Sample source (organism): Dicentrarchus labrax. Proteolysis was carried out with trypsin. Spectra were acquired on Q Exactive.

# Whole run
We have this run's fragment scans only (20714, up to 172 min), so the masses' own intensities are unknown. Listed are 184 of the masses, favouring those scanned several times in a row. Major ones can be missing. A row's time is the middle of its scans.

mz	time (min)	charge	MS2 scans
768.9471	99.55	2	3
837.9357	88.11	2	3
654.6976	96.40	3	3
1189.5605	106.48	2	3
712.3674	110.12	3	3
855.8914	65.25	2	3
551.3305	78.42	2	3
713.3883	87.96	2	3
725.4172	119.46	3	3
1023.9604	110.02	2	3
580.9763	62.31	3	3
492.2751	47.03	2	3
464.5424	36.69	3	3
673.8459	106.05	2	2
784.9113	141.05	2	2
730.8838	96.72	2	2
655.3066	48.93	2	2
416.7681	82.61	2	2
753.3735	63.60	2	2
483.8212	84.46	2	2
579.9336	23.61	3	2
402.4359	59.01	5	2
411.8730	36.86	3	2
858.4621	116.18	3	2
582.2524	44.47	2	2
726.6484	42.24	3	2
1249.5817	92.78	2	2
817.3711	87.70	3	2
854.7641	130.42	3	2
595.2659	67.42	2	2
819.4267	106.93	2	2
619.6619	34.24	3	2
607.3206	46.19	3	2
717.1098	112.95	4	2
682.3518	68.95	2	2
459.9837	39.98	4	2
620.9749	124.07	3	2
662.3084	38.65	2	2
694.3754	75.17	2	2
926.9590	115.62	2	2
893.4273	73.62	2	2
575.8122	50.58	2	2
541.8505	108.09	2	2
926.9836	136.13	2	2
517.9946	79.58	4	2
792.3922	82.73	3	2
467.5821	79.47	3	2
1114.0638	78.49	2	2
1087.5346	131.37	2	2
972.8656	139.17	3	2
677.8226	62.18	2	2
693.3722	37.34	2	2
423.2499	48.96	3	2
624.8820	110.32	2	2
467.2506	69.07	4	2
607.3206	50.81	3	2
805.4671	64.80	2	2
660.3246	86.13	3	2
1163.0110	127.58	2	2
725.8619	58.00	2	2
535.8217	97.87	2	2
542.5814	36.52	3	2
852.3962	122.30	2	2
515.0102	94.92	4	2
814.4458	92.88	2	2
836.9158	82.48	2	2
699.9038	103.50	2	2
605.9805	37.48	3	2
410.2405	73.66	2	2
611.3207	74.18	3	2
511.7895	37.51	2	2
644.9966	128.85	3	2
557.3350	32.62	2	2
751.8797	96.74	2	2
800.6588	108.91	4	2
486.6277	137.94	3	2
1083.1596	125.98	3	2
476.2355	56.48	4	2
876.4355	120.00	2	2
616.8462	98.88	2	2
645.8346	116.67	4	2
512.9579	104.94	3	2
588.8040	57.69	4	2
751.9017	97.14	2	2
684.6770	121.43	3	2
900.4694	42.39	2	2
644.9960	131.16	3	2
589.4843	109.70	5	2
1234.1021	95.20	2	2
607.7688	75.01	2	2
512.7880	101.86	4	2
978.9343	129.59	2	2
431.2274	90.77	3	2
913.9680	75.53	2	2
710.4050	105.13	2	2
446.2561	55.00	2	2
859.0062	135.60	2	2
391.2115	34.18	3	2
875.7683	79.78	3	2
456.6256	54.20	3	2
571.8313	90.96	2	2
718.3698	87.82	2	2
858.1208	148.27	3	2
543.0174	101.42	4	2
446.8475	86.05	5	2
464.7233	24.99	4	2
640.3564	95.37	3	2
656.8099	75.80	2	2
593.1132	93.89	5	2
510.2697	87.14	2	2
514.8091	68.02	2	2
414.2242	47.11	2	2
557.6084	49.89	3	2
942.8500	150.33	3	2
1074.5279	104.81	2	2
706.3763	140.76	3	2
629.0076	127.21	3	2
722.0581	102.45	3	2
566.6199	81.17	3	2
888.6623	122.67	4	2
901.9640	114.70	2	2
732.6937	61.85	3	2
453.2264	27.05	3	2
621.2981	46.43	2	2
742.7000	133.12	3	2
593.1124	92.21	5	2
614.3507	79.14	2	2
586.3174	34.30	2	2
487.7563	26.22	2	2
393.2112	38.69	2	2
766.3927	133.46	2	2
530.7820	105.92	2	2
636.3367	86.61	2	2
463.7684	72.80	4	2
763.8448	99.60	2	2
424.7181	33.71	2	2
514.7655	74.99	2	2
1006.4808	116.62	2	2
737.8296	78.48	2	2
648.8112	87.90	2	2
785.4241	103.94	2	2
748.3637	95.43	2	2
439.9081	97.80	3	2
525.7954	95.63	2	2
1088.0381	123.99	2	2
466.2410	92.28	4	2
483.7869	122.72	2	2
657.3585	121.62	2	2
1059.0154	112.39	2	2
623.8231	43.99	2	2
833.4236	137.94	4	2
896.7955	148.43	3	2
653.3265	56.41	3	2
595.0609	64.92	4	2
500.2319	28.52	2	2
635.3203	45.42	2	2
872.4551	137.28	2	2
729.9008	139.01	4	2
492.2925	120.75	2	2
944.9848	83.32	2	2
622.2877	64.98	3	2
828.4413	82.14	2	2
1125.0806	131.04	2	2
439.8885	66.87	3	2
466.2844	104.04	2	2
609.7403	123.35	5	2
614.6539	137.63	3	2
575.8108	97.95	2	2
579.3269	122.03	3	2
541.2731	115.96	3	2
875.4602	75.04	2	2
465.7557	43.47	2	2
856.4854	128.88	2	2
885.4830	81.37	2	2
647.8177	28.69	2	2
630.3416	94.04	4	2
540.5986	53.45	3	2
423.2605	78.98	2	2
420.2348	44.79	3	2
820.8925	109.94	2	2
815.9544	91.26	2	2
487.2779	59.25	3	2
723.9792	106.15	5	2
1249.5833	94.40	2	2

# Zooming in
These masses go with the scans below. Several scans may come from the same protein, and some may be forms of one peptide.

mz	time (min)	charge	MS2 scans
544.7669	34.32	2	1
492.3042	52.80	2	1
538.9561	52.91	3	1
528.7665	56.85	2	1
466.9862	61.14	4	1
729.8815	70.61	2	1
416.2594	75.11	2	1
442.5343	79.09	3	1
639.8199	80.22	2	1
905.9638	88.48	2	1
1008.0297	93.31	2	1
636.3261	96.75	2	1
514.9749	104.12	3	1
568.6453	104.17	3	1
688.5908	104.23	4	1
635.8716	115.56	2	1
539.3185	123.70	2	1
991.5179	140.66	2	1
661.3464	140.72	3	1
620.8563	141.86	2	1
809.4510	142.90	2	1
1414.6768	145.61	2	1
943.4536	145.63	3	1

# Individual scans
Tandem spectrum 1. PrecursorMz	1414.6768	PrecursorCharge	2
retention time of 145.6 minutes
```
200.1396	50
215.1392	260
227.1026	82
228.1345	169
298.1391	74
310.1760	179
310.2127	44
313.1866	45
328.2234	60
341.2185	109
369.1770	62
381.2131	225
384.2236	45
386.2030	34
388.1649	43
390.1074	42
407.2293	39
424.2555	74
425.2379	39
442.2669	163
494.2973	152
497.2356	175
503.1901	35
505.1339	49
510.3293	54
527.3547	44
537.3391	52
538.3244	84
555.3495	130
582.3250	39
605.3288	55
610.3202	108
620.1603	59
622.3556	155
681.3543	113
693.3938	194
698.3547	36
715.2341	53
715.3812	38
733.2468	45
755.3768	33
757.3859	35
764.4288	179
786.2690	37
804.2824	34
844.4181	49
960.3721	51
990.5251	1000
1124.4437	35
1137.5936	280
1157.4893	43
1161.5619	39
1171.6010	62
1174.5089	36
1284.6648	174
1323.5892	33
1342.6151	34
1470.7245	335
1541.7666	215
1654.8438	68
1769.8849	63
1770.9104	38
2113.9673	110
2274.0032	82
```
Potential peptides:
1. TLLNLC[Carbamidomethyl]GGDDDLAGEFFPEAAQIAYK [0.99]
From: Annexin (anxa6, A0A8C4HNU9)
Explained peaks: y9+ (990.53) | y13+ (1470.72) | y10+ (1137.59) | b2+ (215.14) | y3+ (381.21) | y14+ (1541.77) | y6+ (693.39) | y7+ (764.43) | y2+ (310.18) | internal-PEAAQ (497.24) | y11+ (1284.66) | internal-LN (228.13) | b4+ (442.27) | y5+ (622.36) | y4+ (494.30) | b5+ (555.35) | y20+ (2113.97) | internal-LLN (341.22) | internal-PEAAQI (610.32) | b5-NH3+ (538.32) | internal-PE (227.10) | y21+ (2274.00) | internal-PEA (298.14) | b4-H2O+ (424.26) | y15+ (1654.84) | y16+ (1769.88) | internal-PEAA (369.18) | b3+ (328.22) | y5-NH3+ (605.33) | b5-H2O+ (537.34) | internal-LN-CO (200.14) | internal-AAQI (384.22) | internal-AQI (313.19) | b3-H2O+ (310.21) | a5+ (527.35) | internal-NLC[Carbamidomethyl] (388.16) | internal-C[Carbamidomethyl]GGD (390.11) | b4-NH3+ (425.24) | b6+ (715.38) | b11+ (1174.51) | b6-NH3+ (698.35) | b7-NH3+ (755.38)

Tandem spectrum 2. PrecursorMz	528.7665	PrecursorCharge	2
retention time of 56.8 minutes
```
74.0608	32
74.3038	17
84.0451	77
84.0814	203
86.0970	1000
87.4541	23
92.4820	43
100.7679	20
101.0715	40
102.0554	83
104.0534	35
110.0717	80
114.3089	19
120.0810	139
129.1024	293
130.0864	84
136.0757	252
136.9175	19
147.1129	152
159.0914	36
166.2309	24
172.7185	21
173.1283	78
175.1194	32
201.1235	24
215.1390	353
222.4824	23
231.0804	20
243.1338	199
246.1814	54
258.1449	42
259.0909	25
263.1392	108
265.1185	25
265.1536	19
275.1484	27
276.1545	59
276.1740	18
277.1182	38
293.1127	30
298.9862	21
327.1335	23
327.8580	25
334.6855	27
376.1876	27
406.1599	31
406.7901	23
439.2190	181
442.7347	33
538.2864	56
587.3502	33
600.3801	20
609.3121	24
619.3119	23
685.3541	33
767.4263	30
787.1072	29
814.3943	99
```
Potential peptides:
1. LEEFVYEK [0.99]
From: Endophilin-B1 (A0A8C4IGU2)
Explained peaks: imm(L/I) (86.10) | a2+ (215.14) | y1-H2O+ (129.10) | imm(Y) (136.08) | imm(K-NH3) (84.08) | b2+ (243.13) | y3+ (439.22) | y1+ (147.11) | imm(F) (120.08) | internal-VY (263.14) | y6+ (814.39) | y1-NH3+ (130.09) | imm(E) (102.06) | imm(E-H2O) (84.05) | y2+ (276.15) | y4+ (538.29) | y2-H2O+ (258.14) | internal-EF (277.12) | y5+ (685.35) | internal-EEF (406.16) | internal-YE (293.11) | internal-EFV (376.19) | internal-EE (259.09) | internal-YE-CO (265.12)

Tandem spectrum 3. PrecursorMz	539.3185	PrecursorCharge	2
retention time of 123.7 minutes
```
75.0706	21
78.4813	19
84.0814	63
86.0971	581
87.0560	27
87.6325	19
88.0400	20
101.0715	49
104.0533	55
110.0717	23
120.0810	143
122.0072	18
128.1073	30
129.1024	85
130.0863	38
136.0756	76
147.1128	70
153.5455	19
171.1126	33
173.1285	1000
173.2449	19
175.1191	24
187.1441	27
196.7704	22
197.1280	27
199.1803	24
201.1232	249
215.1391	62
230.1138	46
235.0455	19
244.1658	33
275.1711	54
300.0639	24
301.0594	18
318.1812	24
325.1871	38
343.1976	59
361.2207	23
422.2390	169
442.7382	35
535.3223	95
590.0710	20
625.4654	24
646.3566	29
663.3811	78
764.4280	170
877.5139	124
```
Potential peptides:
1. SILTQIFGAK [0.99]
From: Kinase D-interacting substrate 220a (kidins220a, A0A8P4K928)
Explained peaks: a2+ (173.13) | imm(L/I) (86.10) | b2+ (201.12) | y7+ (764.43) | y4+ (422.24) | imm(F) (120.08) | y8+ (877.51) | y5+ (535.32) | y1-H2O+ (129.10) | y6+ (663.38) | y1+ (147.11) | imm(K-NH3) (84.08) | internal-LT (215.14) | internal-LTQ (343.20) | y3+ (275.17) | imm(Q) (101.07) | internal-TQ (230.11) | y1-NH3+ (130.09) | internal-LTQ-H2O (325.19) | y6-NH3+ (646.36) | internal-LT-CO (187.14) | internal-LT-H2O (197.13) | internal-IFG (318.18)

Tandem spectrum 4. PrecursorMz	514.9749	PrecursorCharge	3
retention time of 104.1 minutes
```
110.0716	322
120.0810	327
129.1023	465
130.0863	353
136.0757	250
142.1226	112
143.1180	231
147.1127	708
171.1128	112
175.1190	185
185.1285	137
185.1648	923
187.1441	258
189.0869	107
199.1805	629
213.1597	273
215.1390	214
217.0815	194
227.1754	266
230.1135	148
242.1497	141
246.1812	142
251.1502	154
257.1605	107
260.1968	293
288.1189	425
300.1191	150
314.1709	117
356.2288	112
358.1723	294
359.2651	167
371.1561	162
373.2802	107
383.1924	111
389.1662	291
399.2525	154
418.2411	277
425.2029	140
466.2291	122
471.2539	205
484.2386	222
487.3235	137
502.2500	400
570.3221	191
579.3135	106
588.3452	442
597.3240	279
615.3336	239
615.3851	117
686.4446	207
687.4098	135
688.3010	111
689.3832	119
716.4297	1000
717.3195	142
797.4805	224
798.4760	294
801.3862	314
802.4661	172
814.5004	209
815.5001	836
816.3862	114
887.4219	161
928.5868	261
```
Potential peptides:
1. ITSEALLVTQQLVK [0.99]
From: TATA-binding protein interacting (TIP20) domain-containing protein (cand1, A0A8C4HK43)
Explained peaks: y6+ (716.43) | y7+ (815.50) | y1+ (147.11) | y1-H2O+ (129.10) | internal-SEA (288.12) | b5+ (502.25) | y1-NH3+ (130.09) | y7-NH3+ (798.48) | internal-TQQ (358.17) | internal-TSEA (389.17) | b6-H2O+ (597.32) | y8+ (928.59) | a2+ (187.14) | b6+ (615.33) | y7-H2O+ (797.48) | b5-H2O+ (484.24) | b2+ (215.14) | internal-TQQL (471.25) | y3+ (359.27) | y2+ (246.18) | y4+ (487.32) | internal-EAL (314.17) | y5+ (615.39)

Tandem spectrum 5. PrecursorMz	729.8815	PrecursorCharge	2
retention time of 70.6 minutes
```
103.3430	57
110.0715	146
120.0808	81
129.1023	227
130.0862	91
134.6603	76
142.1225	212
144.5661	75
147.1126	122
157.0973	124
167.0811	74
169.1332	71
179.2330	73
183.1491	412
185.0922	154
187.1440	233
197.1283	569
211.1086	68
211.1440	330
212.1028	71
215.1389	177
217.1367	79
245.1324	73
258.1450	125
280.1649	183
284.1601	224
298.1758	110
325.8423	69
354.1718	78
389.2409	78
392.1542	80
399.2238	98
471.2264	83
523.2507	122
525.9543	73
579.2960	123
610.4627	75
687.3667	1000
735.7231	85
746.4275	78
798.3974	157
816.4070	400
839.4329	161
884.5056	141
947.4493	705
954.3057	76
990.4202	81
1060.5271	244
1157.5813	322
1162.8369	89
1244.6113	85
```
Potential peptides:
1. ITSPLMEPNSIEK [0.99]
From: Proteasome subunit alpha type (psma5, A0A8P4KFC5)
Explained peaks: y6+ (687.37) | y8+ (947.45) | b2-H2O+ (197.13) | internal-PL-CO (183.15) | y7+ (816.41) | internal-PL (211.14) | y10+ (1157.58) | y9+ (1060.53) | a2+ (187.14) | y1-H2O+ (129.10) | b3-H2O+ (284.16) | internal-SPL-H2O (280.16) | b2+ (215.14) | y7-H2O+ (798.40) | internal-SP (185.09) | y2-H2O+ (258.15) | internal-SP-CO (157.10) | y10++ (579.30) | y1+ (147.11) | internal-SPL (298.18) | b4+ (399.22) | y1-NH3+ (130.09) | y11+ (1244.61) | internal-PLME (471.23) | internal-LM-CO (217.14) | y3+ (389.24) | internal-SP-H2O (167.08) | internal-LM (245.13) | internal-PN (212.10)

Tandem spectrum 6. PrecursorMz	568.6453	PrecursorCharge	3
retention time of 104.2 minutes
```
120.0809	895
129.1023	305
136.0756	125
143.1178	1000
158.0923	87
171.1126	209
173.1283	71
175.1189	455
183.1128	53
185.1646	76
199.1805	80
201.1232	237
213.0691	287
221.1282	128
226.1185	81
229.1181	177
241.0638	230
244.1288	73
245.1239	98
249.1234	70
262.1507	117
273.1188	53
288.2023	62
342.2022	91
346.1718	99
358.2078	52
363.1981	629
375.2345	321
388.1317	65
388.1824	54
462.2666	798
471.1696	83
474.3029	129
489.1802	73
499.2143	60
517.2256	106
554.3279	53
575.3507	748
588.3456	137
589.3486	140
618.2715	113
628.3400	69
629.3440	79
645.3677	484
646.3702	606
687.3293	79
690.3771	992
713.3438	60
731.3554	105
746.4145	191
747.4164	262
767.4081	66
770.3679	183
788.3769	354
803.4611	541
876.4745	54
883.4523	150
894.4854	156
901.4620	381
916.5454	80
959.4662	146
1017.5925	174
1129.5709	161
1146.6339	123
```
Potential peptides:
1. GIGSDKETILDLVTSR [0.99]
From: Annexin (anxa6, A0A8C4HNU9)
Explained peaks: a2+ (143.12) | y6+ (690.38) | y4+ (462.27) | y5+ (575.35) | y3+ (363.20) | y7+ (803.46) | y1+ (175.12) | b9+ (901.46) | b8+ (788.38) | internal-VT (201.12) | b2+ (171.11) | b8-H2O+ (770.37) | internal-LD (229.12) | y9+ (1017.59) | b11+ (1129.57) | b9-H2O+ (883.45) | y10+ (1146.63) | y2+ (262.15) | y3-NH3+ (346.17) | y2-NH3+ (245.12) | internal-ILD (342.20) | y1-NH3+ (158.09) | y8+ (916.55) | b7+ (687.33) | internal-DK (244.13) | internal-VT-CO (173.13) | y14++ (767.41) | internal-GSDK (388.18) | internal-VT-H2O (183.11)

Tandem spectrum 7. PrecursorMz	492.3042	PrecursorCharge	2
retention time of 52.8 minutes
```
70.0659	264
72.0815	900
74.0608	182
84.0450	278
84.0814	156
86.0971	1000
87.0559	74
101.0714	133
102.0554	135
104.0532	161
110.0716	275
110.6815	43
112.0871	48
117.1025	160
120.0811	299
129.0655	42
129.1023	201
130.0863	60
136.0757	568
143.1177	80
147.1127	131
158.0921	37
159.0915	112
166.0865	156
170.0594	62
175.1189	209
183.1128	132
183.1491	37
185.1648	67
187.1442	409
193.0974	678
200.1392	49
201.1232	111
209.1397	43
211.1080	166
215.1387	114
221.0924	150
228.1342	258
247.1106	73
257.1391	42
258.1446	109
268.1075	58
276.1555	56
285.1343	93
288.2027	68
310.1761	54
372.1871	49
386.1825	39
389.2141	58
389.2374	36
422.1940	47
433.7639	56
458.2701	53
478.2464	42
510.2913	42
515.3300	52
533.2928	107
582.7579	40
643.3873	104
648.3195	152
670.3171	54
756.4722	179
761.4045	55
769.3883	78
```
Potential peptides:
1. VQIQQVLR [0.98]
From: Poly [ADP-ribose] polymerase (A0A8C4EJQ5)
Explained peaks: imm(L/I) (86.10) | imm(V) (72.08) | imm(Q-NH3) (84.05) | b2+ (228.13) | y1+ (175.12) | y6+ (756.47) | b2-NH3+ (211.11) | imm(Q) (101.07) | y5+ (643.39) | y2+ (288.20) | y4+ (515.33) | a2+ (200.14) | imm(R-NH3) (112.09) | y1-NH3+ (158.09)

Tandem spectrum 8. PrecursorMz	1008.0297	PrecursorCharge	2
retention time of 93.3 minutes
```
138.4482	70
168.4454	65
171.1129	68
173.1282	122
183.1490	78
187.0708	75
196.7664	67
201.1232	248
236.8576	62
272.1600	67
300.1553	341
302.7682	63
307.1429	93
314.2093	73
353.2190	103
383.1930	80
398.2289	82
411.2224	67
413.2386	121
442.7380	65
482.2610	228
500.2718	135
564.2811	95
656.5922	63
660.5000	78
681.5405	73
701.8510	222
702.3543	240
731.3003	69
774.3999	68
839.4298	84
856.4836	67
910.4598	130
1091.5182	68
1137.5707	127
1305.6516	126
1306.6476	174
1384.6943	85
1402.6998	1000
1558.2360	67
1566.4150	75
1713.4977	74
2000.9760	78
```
Potential peptides:
1. TVIGELPPASSGSALAASVC[Carbamidomethyl]K [0.90]
From: TATA-binding protein interacting (TIP20) domain-containing protein (cand1, A0A8C4HK43)
Explained peaks: y15+ (1402.70) | internal-IGE (300.16) | b2+ (201.12) | y15++ iso1 (702.35) | b5-H2O+ (482.26) | y15++ (701.85) | y14+ iso1 (1306.65) | b5+ (500.27) | y12+ (1137.57) | y14+ (1305.65) | a2+ (173.13) | internal-IGEL (413.24) | b4-H2O+ (353.22) | y5+ (564.28) | y2+ (307.14) | y15-H2O+ (1384.69) | internal-GE (187.07) | b3+ (314.21) | internal-IG (171.11) | internal-SAL (272.16)

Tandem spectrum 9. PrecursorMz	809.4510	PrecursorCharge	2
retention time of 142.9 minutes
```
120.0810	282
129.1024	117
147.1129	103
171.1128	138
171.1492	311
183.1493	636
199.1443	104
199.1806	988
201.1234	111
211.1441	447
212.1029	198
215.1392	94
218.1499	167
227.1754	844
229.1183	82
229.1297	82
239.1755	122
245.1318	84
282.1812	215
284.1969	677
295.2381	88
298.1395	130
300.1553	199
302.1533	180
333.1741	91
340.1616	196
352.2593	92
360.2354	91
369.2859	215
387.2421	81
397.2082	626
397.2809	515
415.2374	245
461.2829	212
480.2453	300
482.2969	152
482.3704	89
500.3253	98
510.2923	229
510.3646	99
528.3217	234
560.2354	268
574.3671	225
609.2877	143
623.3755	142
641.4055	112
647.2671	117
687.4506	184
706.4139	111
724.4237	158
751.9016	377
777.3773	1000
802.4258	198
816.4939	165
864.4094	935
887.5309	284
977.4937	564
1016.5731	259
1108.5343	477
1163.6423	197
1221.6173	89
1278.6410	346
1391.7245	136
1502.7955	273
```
Potential peptides:
1. LIIGLMLSPAEFDAK [0.99]
From: Annexin (anxa6, A0A8C4HNU9)
Explained peaks: y7+ (777.38) | a2+ (199.18) | y8+ (864.41) | b2+ (227.18) | internal-IIG (284.20) | y9+ (977.49) | b4+ (397.28) | y10+ (1108.53) | y12+ (1278.64) | y4+ (480.25) | imm(F) (120.08) | internal-PAEFD (560.24) | internal-IGLM (415.24) | a4+ (369.29) | internal-GLM (302.15) | y2+ (218.15) | y5+ (609.29) | internal-IG (171.11) | y13+ (1391.72) | internal-PAE (298.14) | y1-H2O+ (129.10) | b6+ (641.41) | y2-NH3+ (201.12) | y1+ (147.11) | b5+ (510.36) | y3+ (333.17) | a5+ (482.37) | y11+ (1221.62) | internal-LM (245.13)
Apparently also in the isolation window: VVPLADILTPNQFEAELLTGRK [z=3] - b2+ (199.14) | y3+ (360.24) | y4+ (461.28) | y5+ (574.37) | y6+ (687.45) | y7+ (816.49) | y8+ (887.53) | y9+ (1016.57) | y10+ (1163.64) | y13+ (1502.80)

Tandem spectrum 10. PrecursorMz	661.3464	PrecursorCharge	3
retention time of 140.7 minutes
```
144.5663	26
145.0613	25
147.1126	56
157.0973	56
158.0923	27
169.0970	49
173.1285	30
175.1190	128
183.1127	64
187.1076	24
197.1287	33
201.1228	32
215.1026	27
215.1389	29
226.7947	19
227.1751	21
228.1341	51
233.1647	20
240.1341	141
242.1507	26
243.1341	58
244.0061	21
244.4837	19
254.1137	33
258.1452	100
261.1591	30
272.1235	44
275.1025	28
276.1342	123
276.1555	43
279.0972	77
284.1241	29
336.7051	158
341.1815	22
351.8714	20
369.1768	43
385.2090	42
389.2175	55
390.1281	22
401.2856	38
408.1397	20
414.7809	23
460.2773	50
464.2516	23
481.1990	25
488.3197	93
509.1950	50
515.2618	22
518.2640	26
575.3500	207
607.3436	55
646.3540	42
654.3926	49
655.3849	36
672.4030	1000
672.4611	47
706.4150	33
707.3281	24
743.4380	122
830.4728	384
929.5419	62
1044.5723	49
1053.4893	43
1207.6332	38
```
Potential peptides:
1. GSIFQLEYDVSAPSSLLR [0.99]
From: SEC14-like protein 2 (sec14l7, A0A8C4DZT9)
Explained peaks: y6+ (672.40) | y8+ (830.47) | y5+ (575.35) | y6++ (336.71) | b3-H2O+ (240.13) | y1+ (175.12) | internal-FQ (276.13) | y7+ (743.44) | b3+ (258.15) | y4+ (488.32) | internal-YD (279.10) | internal-SI-H2O (183.11) | y9+ (929.54) | internal-LE (243.13) | internal-IFQ (389.22) | internal-AP (169.10) | y6-H2O+ (654.39) | y10+ (1044.57) | internal-PSS (272.12) | b9+ (1053.49) | internal-PSSL (385.21) | b6+ (646.35) | y11+ (1207.63) | y3+ (401.29) | internal-PSS-H2O (254.11) | internal-SI (201.12) | internal-IF (261.16) | internal-SI-CO (173.13) | internal-LE-CO (215.14) | internal-DV (215.10) | y1-NH3+ (158.09) | internal-QL (242.15) | internal-FQLE (518.26) | b2+ (145.06) | internal-VS (187.11) | internal-EYD-H2O (390.13) | b5-H2O+ (515.26) | internal-LL (227.18) | internal-IF-CO (233.16) | internal-EYD (408.14)

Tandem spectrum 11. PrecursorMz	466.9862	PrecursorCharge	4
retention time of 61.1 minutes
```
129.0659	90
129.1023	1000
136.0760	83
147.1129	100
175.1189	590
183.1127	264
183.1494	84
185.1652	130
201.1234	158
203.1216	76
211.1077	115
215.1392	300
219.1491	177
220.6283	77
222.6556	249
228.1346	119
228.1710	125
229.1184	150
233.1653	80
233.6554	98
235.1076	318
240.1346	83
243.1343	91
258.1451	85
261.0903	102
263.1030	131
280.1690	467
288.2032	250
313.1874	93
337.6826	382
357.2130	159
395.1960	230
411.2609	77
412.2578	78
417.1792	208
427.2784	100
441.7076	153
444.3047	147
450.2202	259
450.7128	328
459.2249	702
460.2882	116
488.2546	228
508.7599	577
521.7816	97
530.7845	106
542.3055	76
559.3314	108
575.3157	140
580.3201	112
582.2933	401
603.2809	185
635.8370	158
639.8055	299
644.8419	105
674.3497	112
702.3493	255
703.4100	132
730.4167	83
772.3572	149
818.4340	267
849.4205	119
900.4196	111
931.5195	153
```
Potential peptides:
1. VKEMVDFVQDDDRLR [0.99]
From: Clathrin interactor 1a (clint1a, A0A8C4DP94)
Explained peaks: y7++ (459.22) | y1+ (175.12) | y8++ (508.76) | y4++ (280.17) | y9++ (582.29) | y5++ (337.68) | y7-NH3++ (450.71) | internal-DF-CO (235.11) | y10++ (639.81) | y7-H2O++ (450.22) | b6+ (702.35) | y2+ (288.20) | y3++ (222.66) | y6++ (395.20) | b4+ (488.25) | b3+ (357.21) | y6-NH3+ (772.36) | y3+ (444.30) | internal-DF (263.10) | b2+ (228.17) | b7+ (849.42) | internal-VQ (228.13) | a6+ (674.35) | y7-NH3+ (900.42) | y4+ (559.33) | internal-EM (261.09) | y3-NH3+ (427.28) | internal-KE (258.15) | internal-KE-H2O (240.13) | y4-NH3+ (542.31)
Apparently also in the isolation window: LEVELDKDTLAR [z=3] - b2+ (243.13) | y4+ (460.29) | y5+ (575.32) | y6+ (703.41) | y7+ (818.43) | y8+ (931.52)

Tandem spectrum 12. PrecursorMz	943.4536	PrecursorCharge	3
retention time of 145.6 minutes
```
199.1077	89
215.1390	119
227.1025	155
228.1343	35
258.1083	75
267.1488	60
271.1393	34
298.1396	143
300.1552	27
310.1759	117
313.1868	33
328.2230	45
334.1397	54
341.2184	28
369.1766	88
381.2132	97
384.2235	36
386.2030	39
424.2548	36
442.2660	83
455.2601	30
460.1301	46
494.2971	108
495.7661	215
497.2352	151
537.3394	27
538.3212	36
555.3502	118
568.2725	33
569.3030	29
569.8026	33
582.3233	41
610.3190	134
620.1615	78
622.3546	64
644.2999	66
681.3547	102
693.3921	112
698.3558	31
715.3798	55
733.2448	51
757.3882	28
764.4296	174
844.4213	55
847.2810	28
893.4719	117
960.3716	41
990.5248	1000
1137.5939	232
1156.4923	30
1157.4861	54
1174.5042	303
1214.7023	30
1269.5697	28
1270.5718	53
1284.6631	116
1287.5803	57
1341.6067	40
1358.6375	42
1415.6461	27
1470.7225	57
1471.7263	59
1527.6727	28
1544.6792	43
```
Same neutral mass as scan 1, in a different charge state and at about the same time. Recurring here: that scan's y4+, y5+, y6+, y7+, y9+, y10+, y11+ and y13+.
Potential peptides:
1. TLLNLC[Carbamidomethyl]GGDDDLAGEFFPEAAQIAYK [0.99]
From: Annexin (anxa6, A0A8C4HNU9)
Explained peaks: y9+ (990.52) | b11+ (1174.50) | y10+ (1137.59) | y9++ (495.77) | y7+ (764.43) | internal-PE (227.10) | internal-PEAAQ (497.24) | internal-PEA (298.14) | internal-PEAAQI (610.32) | b2+ (215.14) | b5+ (555.35) | y2+ (310.18) | y8+ (893.47) | y11+ (1284.66) | y6+ (693.39) | y4+ (494.30) | y3+ (381.21) | internal-PE-CO (199.11) | internal-PEAA (369.18) | b4+ (442.27) | internal-AGE (258.11) | y5+ (622.35) | y13+ iso1 (1471.73) | b12+ (1287.58) | y13+ (1470.72) | b6+ (715.38) | b11-NH3+ (1157.49) | internal-GEF (334.14) | b12-NH3+ (1270.57) | b3+ (328.22) | b15+ (1544.68) | b13-NH3+ (1341.61) | b5-NH3+ (538.32) | b4-H2O+ (424.25) | internal-AAQI (384.22) | internal-LN (228.13) | internal-AAQ (271.14) | y10++ iso1 (569.80) | internal-AQI (313.19) | b6-NH3+ (698.36) | b11-H2O+ (1156.49) | y10++ (569.30) | b12-H2O+ (1269.57) | b15-NH3+ (1527.67) | internal-LLN (341.22) | internal-DLA (300.16) | b14+ (1415.65) | b5-H2O+ (537.34)

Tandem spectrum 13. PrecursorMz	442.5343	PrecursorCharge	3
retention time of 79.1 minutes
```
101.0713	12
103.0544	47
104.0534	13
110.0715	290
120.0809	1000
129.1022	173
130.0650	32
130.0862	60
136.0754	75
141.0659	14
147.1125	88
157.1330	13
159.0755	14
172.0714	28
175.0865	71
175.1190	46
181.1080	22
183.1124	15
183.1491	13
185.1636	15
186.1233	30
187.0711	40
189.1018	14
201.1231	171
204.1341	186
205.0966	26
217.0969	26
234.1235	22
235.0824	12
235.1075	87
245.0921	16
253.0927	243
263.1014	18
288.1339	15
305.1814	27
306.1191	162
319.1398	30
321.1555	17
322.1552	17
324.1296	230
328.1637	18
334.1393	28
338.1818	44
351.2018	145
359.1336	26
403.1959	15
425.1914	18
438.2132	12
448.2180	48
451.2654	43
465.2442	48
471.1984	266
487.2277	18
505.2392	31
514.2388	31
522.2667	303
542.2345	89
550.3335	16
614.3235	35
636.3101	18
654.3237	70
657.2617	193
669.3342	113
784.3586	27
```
Potential peptides:
1. HDAFADFGNFGK [0.99]
From: Clathrin interactor 1a (clint1a, A0A8C4DP94)
Explained peaks: imm(F) (120.08) | y5+ (522.27) | imm(H) (110.07) | b4+ (471.20) | b2+ (253.09) | b3+ (324.13) | b6+ (657.26) | y2+ (204.13) | y1-H2O+ (129.10) | b3-H2O+ (306.12) | y3+ (351.20) | y6+ (669.33) | b5+ (542.23) | y1+ (147.11) | internal-DF-CO (235.11) | y1-NH3+ (130.09) | y4+ (465.24) | y4-NH3+ (448.22) | internal-DA (187.07) | y5-NH3+ (505.24) | a5+ (514.24) | internal-FGN (319.14) | y2-H2O+ (186.12) | internal-GN (172.07) | internal-DAF (334.14) | y7+ (784.36) | internal-FG (205.10) | internal-DF (263.10) | internal-DA-CO (159.08) | b2-H2O+ (235.08)

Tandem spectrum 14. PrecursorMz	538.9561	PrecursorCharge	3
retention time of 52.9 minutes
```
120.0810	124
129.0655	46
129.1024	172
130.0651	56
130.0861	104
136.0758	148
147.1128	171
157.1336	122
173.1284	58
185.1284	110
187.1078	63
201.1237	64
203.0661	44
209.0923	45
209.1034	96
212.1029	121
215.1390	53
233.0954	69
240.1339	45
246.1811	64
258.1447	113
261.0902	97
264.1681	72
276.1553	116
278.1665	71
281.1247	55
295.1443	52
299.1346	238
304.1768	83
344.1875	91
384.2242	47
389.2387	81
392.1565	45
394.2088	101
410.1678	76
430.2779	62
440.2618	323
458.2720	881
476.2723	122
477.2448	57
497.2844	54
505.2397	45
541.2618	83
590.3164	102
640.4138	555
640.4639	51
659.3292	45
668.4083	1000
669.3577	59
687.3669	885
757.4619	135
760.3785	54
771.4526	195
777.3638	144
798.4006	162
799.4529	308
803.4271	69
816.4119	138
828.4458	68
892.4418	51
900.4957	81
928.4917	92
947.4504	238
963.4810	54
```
Compared with scan 5, the neutral mass is about 156.10 Da heavier. The peaks in common include that scan's y1+, y3+, y6+, y7+ and y8+.
Potential peptides:
1. RITSPLMEPNSIEK [0.99]
From: Proteasome subunit alpha type (psma5, A0A8P4KFC5)
Explained peaks: b6+ (668.41) | y6+ (687.37) | b4+ (458.27) | a6+ (640.41) | b4-H2O+ (440.26) | b7+ (799.45) | internal-PNS (299.13) | y8+ (947.45) | a7+ (771.45) | y1-H2O+ (129.10) | y1+ (147.11) | y7-H2O+ (798.40) | y7+ (816.41) | y4+ (476.27) | internal-PN (212.10) | y2+ (276.16) | y2-H2O+ (258.14) | y1-NH3+ (130.09) | y5+ (590.32) | internal-ME (261.09) | b8+ (928.49) | y6++ (344.19) | internal-PNSIE (541.26) | a8+ (900.50) | y3+ (389.24) | b5++ (278.17) | internal-ME-CO (233.10) | internal-SI (201.12) | a4+ (430.28) | y6-H2O+ (669.36) | internal-SI-CO (173.13) | internal-PNS-H2O (281.12) | internal-IT (215.14)

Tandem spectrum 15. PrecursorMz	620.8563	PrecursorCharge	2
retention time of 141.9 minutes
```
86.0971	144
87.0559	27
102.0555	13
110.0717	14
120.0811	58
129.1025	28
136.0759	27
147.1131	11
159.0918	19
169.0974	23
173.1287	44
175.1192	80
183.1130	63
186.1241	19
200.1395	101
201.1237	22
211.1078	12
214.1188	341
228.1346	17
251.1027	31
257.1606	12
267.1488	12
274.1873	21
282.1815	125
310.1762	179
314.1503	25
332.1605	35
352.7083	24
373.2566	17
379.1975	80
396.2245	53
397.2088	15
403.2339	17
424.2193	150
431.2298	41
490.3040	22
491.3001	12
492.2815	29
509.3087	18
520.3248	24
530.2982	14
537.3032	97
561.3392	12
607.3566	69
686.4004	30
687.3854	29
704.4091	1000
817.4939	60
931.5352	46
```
Potential peptides:
1. KNKFVSLYNK [0.65]
2. KNKFVSLNYK [0.10]
The order of two neighbouring residues is in doubt.
From: Activating signal cointegrator 1 (A0A8P4G5J8), if the peptide is right
Explained peaks for the first candidate: b6+ (704.41) | y3+ (424.22) | imm(L/I) (86.10) | y4+ (537.30) | internal-SL-H2O (183.11) | b7+ (817.49) | imm(F) (120.08) | internal-SL-CO (173.13) | b6-H2O+ (686.40) | b6-NH3+ (687.39) | y1-H2O+ (129.10) | imm(Y) (136.08) | imm(N) (87.06) | b6++ (352.71) | internal-SL (201.12) | y1+ (147.11)

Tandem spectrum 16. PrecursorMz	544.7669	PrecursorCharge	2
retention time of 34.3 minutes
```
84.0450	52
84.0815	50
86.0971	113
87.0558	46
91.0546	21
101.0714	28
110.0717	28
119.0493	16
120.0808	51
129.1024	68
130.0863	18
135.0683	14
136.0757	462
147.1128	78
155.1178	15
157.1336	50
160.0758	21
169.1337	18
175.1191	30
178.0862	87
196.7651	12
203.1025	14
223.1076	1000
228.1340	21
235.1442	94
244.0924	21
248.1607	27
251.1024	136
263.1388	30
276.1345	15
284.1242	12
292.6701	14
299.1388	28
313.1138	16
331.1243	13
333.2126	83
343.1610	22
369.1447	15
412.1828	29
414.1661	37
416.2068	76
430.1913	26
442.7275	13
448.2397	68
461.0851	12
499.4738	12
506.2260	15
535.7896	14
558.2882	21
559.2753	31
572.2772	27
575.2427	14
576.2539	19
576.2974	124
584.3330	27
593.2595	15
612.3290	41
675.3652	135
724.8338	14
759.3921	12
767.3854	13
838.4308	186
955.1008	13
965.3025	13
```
Potential peptides:
1. SYYVQDSVK [0.99]
From: SEC14-like protein 2 (sec14l7, A0A8C4DZT9)
Explained peaks: a2+ (223.11) | imm(Y) (136.08) | y7+ (838.43) | b2+ (251.10) | y6+ (675.37) | y5+ (576.30) | internal-YV-CO (235.14) | y3+ (333.21) | y1+ (147.11) | y4+ (448.24) | y1-H2O+ (129.10) | imm(Q-NH3) (84.05) | imm(K-NH3) (84.08) | b3+ (414.17) | y5-NH3+ (559.28) | internal-YV (263.14) | imm(Q) (101.07) | internal-VQDS (430.19) | internal-VQD (343.16) | y5-H2O+ (558.29) | internal-VQ (228.13) | internal-QD (244.09) | y1-NH3+ (130.09) | internal-QDS-H2O (313.11) | internal-YVQD (506.23) | internal-QDS (331.12)

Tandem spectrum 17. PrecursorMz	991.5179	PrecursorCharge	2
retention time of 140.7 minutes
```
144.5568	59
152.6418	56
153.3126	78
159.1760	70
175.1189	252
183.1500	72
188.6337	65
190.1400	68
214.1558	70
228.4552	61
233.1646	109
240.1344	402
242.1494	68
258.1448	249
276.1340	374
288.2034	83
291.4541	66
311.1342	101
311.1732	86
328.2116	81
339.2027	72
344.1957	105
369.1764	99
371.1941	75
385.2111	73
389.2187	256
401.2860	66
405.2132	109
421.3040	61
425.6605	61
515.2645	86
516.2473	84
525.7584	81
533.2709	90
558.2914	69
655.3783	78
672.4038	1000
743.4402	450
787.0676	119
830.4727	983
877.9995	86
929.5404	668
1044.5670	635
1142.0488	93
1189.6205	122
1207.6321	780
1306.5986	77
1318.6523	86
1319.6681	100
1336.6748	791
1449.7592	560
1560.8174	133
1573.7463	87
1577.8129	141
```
Same neutral mass as scan 10, in a different charge state and at about the same time. The peaks in common include that scan's y1+, y3+, y6+, y7+, y8+, y9+, y10+ and y11+.
Potential peptides:
1. GSIFQLEYDVSAPSSLLR [0.99]
From: SEC14-like protein 2 (sec14l7, A0A8C4DZT9)
Explained peaks: y6+ (672.40) | y8+ (830.47) | y12+ (1336.67) | y11+ (1207.63) | y9+ (929.54) | y10+ (1044.57) | y13+ (1449.76) | y7+ (743.44) | b3-H2O+ (240.13) | internal-FQ (276.13) | internal-IFQ (389.22) | y1+ (175.12) | b3+ (258.14) | y14+ (1577.81) | y11-H2O+ (1189.62) | b4+ (405.21) | b5+ (533.27) | b5-H2O+ (515.26) | y12-H2O+ (1318.65) | b5-NH3+ (516.25) | y2+ (288.20) | y6-NH3+ (655.38) | internal-QLE (371.19) | internal-PSSL (385.21) | internal-QL-CO (214.16) | internal-QL (242.15) | y3+ (401.29)

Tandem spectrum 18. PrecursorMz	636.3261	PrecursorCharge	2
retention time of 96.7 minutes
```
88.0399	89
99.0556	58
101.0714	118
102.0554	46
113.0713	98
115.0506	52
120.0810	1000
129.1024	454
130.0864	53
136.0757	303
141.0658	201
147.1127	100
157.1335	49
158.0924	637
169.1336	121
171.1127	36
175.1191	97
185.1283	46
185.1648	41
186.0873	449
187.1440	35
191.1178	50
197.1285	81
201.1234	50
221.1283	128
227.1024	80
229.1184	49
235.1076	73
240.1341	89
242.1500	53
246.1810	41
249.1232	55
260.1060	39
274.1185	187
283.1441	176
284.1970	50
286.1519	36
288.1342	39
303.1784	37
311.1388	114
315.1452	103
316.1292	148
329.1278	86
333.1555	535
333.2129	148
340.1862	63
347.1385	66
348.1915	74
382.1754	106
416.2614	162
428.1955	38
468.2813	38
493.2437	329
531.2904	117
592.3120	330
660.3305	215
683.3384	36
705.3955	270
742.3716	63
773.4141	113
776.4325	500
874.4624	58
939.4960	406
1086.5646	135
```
Potential peptides:
1. NAFYAIVC[Carbamidomethyl]SVK [0.99]
From: Annexin (anxa6, A0A8C4HNU9)
Explained peaks: imm(F) (120.08) | a2+ (158.09) | b3+ (333.16) | y7+ (776.43) | y1-H2O+ (129.10) | b2+ (186.09) | y8+ (939.50) | y5+ (592.31) | y4+ (493.24) | imm(Y) (136.08) | y6+ (705.40) | internal-FY-CO (283.14) | y3+ (333.21) | b3-NH3+ (316.13) | y9+ (1086.56) | internal-FY (311.14) | internal-AFY (382.18) | b3-H2O+ (315.15) | y1+ (147.11) | internal-VC[Carbamidomethyl]S-H2O (329.13) | internal-YAI (348.19) | internal-YA (235.11) | internal-VC[Carbamidomethyl]S (347.14) | y1-NH3+ (130.09) | internal-AIV (284.20) | internal-AI-CO (157.13) | internal-AI (185.13) | y2+ (246.18) | internal-VC[Carbamidomethyl] (260.11)
Apparently also in the isolation window: IDKEGQALVAEKPELKPVVQQTLEDLQR [z=5] - y1+ (175.12) | b2+ (229.12) | y2+ (303.18) | y3+ (416.26) | y4+ (531.29) | y5+ (660.33) | b7+ (742.37) | y6+ (773.41) | y7+ (874.46)

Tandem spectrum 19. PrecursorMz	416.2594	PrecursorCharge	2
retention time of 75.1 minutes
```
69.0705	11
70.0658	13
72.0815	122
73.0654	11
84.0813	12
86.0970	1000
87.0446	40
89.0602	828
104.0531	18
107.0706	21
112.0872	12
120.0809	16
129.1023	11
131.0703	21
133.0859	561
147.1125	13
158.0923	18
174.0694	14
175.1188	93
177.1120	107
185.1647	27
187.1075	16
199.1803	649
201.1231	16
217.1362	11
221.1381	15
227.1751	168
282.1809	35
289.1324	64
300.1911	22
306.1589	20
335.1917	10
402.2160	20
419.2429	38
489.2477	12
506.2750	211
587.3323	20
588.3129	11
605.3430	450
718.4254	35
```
Potential peptides:
1. LIVSLMR [0.98]
From: Annexin (anxa6, A0A8C4HNU9)
Explained peaks: imm(L/I) (86.10) | a2+ (199.18) | y5+ (605.34) | y4+ (506.28) | b2+ (227.18) | imm(V) (72.08) | y1+ (175.12) | y2-NH3+ (289.13) | y3+ (419.24) | internal-IVS-H2O (282.18) | y6+ (718.43) | internal-IVS (300.19) | y5-H2O+ (587.33) | y3-NH3+ (402.22) | y2+ (306.16) | imm(M) (104.05) | y1-NH3+ (158.09) | internal-SL (201.12) | internal-VS (187.11) | imm(R-NH3) (112.09) | y4-NH3+ (489.25) | y5-NH3+ (588.31)

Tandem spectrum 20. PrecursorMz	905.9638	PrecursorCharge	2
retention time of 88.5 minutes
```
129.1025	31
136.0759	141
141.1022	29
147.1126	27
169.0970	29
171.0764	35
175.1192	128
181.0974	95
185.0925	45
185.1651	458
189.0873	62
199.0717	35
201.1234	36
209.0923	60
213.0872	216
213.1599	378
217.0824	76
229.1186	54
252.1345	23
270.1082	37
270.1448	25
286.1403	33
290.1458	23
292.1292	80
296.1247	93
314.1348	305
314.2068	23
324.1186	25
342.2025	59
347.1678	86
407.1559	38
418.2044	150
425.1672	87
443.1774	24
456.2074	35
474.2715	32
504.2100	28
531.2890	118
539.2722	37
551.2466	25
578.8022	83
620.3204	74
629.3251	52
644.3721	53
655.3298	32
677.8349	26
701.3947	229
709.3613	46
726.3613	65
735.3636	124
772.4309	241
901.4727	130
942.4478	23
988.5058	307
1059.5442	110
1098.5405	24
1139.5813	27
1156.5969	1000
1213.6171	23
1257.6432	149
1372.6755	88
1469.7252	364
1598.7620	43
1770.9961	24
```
Potential peptides:
1. LVEPDTPASEAGLLAGDR [0.99]
From: Na(+)/H(+) exchange regulatory cofactor NHE-RF (nherf1a, A0A8P4JZQ7)
Explained peaks: y12+ (1156.60) | a2+ (185.17) | b2+ (213.16) | y15+ (1469.73) | y10+ (988.51) | internal-PDT (314.13) | y8+ (772.43) | y7+ (701.39) | internal-PD (213.09) | y4+ (418.20) | y13+ (1257.64) | y9+ (901.47) | y1+ (175.12) | y15++ (735.36) | y5+ (531.29) | y11+ (1059.54) | internal-PDT-H2O (296.12) | y14+ (1372.68) | y3+ (347.17) | y12++ (578.80) | internal-DT (217.08) | y13-H2O++ (620.32) | y15-H2O++ (726.36) | internal-DT-CO (189.09) | b3+ (342.20) | internal-VE (229.12) | y6+ (644.37) | y13++ (629.33) | internal-PD-CO (185.09) | y16+ (1598.76) | internal-VE-CO (201.12) | internal-DT-H2O (199.07) | internal-PASEA (456.21) | b6+ (655.33) | internal-PA-CO (141.10) | internal-PA (169.10) | y14-H2O++ (677.83) | internal-TPA (270.14) | internal-EPDT (443.18) | internal-TPA-H2O (252.13) | y2+ (290.15) | a3+ (314.21)

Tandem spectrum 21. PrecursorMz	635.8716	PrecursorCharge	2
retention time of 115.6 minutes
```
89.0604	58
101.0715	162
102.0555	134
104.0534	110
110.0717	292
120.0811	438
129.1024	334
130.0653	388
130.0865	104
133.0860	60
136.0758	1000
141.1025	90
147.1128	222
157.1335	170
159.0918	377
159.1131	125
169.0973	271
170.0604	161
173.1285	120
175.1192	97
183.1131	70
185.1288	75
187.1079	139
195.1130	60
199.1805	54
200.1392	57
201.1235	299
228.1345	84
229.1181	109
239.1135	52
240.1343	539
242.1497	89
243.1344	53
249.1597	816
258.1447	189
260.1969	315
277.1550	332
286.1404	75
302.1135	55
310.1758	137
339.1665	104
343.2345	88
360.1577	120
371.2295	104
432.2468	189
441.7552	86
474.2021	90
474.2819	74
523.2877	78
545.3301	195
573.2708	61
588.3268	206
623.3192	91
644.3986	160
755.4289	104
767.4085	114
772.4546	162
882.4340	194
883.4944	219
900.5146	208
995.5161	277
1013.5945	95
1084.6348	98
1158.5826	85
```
Potential peptides:
1. VSAIQQVLGDLK [0.99]
From: Prefoldin subunit 4 (A0A8C4GUL5)
Explained peaks: b3-H2O+ (240.13) | y1-H2O+ (129.10) | y2+ (260.20) | b2-H2O+ (169.10) | y1+ (147.11) | y8-NH3+ (883.49) | y8+ (900.51) | y5+ (545.33) | b3+ (258.14) | y4+ (432.25) | imm(Q) (101.07) | y7+ (772.45) | y6+ (644.40) | b2+ (187.11) | a2+ (159.11) | y7-NH3+ (755.43) | y1-NH3+ (130.09) | b4+ (371.23) | y10+ (1084.63) | y9+ (1013.59) | a4+ (343.23) | y8-H2O++ (441.76) | internal-LGD (286.14)

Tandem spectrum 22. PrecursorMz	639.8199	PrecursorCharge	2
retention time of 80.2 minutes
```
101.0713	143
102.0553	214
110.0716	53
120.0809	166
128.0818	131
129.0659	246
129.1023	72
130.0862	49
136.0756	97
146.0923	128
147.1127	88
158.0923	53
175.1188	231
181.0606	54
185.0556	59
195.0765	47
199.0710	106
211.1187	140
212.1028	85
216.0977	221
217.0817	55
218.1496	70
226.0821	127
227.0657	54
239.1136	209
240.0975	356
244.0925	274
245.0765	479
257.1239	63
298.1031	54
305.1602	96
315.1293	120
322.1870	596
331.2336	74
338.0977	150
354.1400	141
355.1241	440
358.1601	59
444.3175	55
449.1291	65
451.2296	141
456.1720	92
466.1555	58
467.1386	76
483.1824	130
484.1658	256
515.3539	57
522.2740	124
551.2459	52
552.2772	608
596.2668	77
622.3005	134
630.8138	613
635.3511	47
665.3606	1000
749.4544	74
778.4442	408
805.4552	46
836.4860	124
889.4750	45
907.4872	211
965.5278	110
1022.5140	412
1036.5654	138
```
Potential peptides:
1. QQDEILTEFR [0.99]
From: SEC14-like protein 2 (sec14l7, A0A8C4DZT9)
Explained peaks: y5+ (665.36) | precursor-H2O++ (630.81) | y4+ (552.28) | y2+ (322.19) | internal-DE (245.08) | b3-NH3+ (355.12) | y8+ (1022.51) | y6+ (778.44) | b2-NH3+ (240.10) | internal-QD (244.09) | b4-NH3+ (484.17) | y1+ (175.12) | internal-QD-CO (216.10) | imm(E) (102.06) | y7+ (907.49) | b2-H2O+ (239.11) | imm(F) (120.08) | a1+ (101.07) | b3-H2O+ (354.14) | y3+ (451.23) | b4-H2O+ (483.18) | y2-NH3+ (305.16) | b5-H2O+ (596.27) | b2+ (257.12) | internal-DEI (358.16) | internal-DE-CO (217.08) | internal-DE-H2O (227.07) | y1-NH3+ (158.09) | y7-H2O+ (889.48)

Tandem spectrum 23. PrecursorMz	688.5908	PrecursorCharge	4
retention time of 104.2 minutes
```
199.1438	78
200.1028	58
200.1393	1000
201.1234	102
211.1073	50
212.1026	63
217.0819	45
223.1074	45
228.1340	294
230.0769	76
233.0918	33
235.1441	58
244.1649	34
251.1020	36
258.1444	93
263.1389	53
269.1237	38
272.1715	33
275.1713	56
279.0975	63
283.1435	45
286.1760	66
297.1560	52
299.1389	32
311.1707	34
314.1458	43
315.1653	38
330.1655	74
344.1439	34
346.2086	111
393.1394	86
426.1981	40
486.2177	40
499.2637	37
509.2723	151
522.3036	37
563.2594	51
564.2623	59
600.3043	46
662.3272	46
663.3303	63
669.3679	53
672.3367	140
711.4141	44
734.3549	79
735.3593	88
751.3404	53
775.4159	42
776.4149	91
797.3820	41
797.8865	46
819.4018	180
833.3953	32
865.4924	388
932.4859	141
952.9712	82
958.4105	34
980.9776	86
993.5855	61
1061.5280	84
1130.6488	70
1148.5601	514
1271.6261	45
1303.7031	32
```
Potential peptides:
1. SVVYDNIGPNVC[Carbamidomethyl]MGDHKPVFLSFR [0.90]
From: inositol-polyphosphate 5-phosphatase (A0A8P4G8S7)
Explained peaks: y7+ (865.49) | y17++ (980.98) | y9+ (1130.65) | b3+ (286.18) | y8+ (993.59) | b5+ (564.26) | y5+ (669.37) | y13++ iso1 (797.89) | y13++ (797.38) | y4+ (522.30)

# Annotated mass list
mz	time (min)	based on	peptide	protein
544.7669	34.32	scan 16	SYYVQDSVK	sec14l7
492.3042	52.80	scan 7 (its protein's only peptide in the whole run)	VQIQQVLR	Poly [ADP-ribose] polymerase (A0A8C4EJQ5) (rests on one peptide)
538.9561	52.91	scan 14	RITSPLMEPNSIEK	psma5
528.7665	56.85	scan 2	LEEFVYEK	Endophilin-B1 (A0A8C4IGU2)
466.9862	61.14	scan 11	VKEMVDFVQDDDRLR	clint1a
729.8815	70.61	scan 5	ITSPLMEPNSIEK	psma5
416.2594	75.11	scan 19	LIVSLMR	anxa6
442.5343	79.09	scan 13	HDAFADFGNFGK	clint1a
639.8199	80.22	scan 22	QQDEILTEFR	sec14l7
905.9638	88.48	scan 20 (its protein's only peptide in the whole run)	LVEPDTPASEAGLLAGDR	nherf1a (rests on one peptide)
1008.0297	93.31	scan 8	TVIGELPPASSGSALAASVC[Carbamidomethyl]K	cand1
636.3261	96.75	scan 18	NAFYAIVC[Carbamidomethyl]SVK	anxa6
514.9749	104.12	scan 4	ITSEALLVTQQLVK	cand1
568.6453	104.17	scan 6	GIGSDKETILDLVTSR	anxa6
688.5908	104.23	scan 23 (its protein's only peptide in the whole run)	SVVYDNIGPNVC[Carbamidomethyl]MGDHKPVFLSFR	inositol-polyphosphate 5-phosphatase (A0A8P4G8S7) (rests on one peptide)
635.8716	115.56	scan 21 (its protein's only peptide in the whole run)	VSAIQQVLGDLK	Prefoldin subunit 4 (A0A8C4GUL5) (rests on one peptide)
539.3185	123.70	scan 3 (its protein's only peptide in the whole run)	SILTQIFGAK	kidins220a (rests on one peptide)
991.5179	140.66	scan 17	GSIFQLEYDVSAPSSLLR	sec14l7
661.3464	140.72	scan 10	GSIFQLEYDVSAPSSLLR	sec14l7
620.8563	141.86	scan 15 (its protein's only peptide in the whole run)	KNKFVSLYNK (uncertain)	Activating signal cointegrator 1 (A0A8P4G5J8), if the peptide is right (rests on one peptide)
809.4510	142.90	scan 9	LIIGLMLSPAEFDAK	anxa6
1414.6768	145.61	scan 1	TLLNLC[Carbamidomethyl]GGDDDLAGEFFPEAAQIAYK	anxa6
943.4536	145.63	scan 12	TLLNLC[Carbamidomethyl]GGDDDLAGEFFPEAAQIAYK	anxa6

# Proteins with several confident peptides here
- Scans 1, 6, 9, 12, 18 and 19: 5 peptides of Annexin (anxa6, A0A8C4HNU9). These scans cover residues 37-52, 87-93, 318-343, 430-444 and 584-594 of its 669 residues.
- Scans 4 and 8: 2 peptides of TATA-binding protein interacting (TIP20) domain-containing protein (cand1, A0A8C4HK43). These scans cover residues 112-132 and 535-548 of its 1234 residues.
- Scans 5 and 14: 2 peptides of Proteasome subunit alpha type (psma5, A0A8P4KFC5). These scans cover residues 53-66 of its 241 residues.
- Scans 10, 16, 17 and 22: 3 peptides of SEC14-like protein 2 (sec14l7, A0A8C4DZT9). These scans cover residues 11-20, 268-276 and 288-305 of its 399 residues.
- Scans 11 and 13: 2 peptides of Clathrin interactor 1a (clint1a, A0A8C4DP94). These scans cover residues 201-215 and 686-697 of its 697 residues.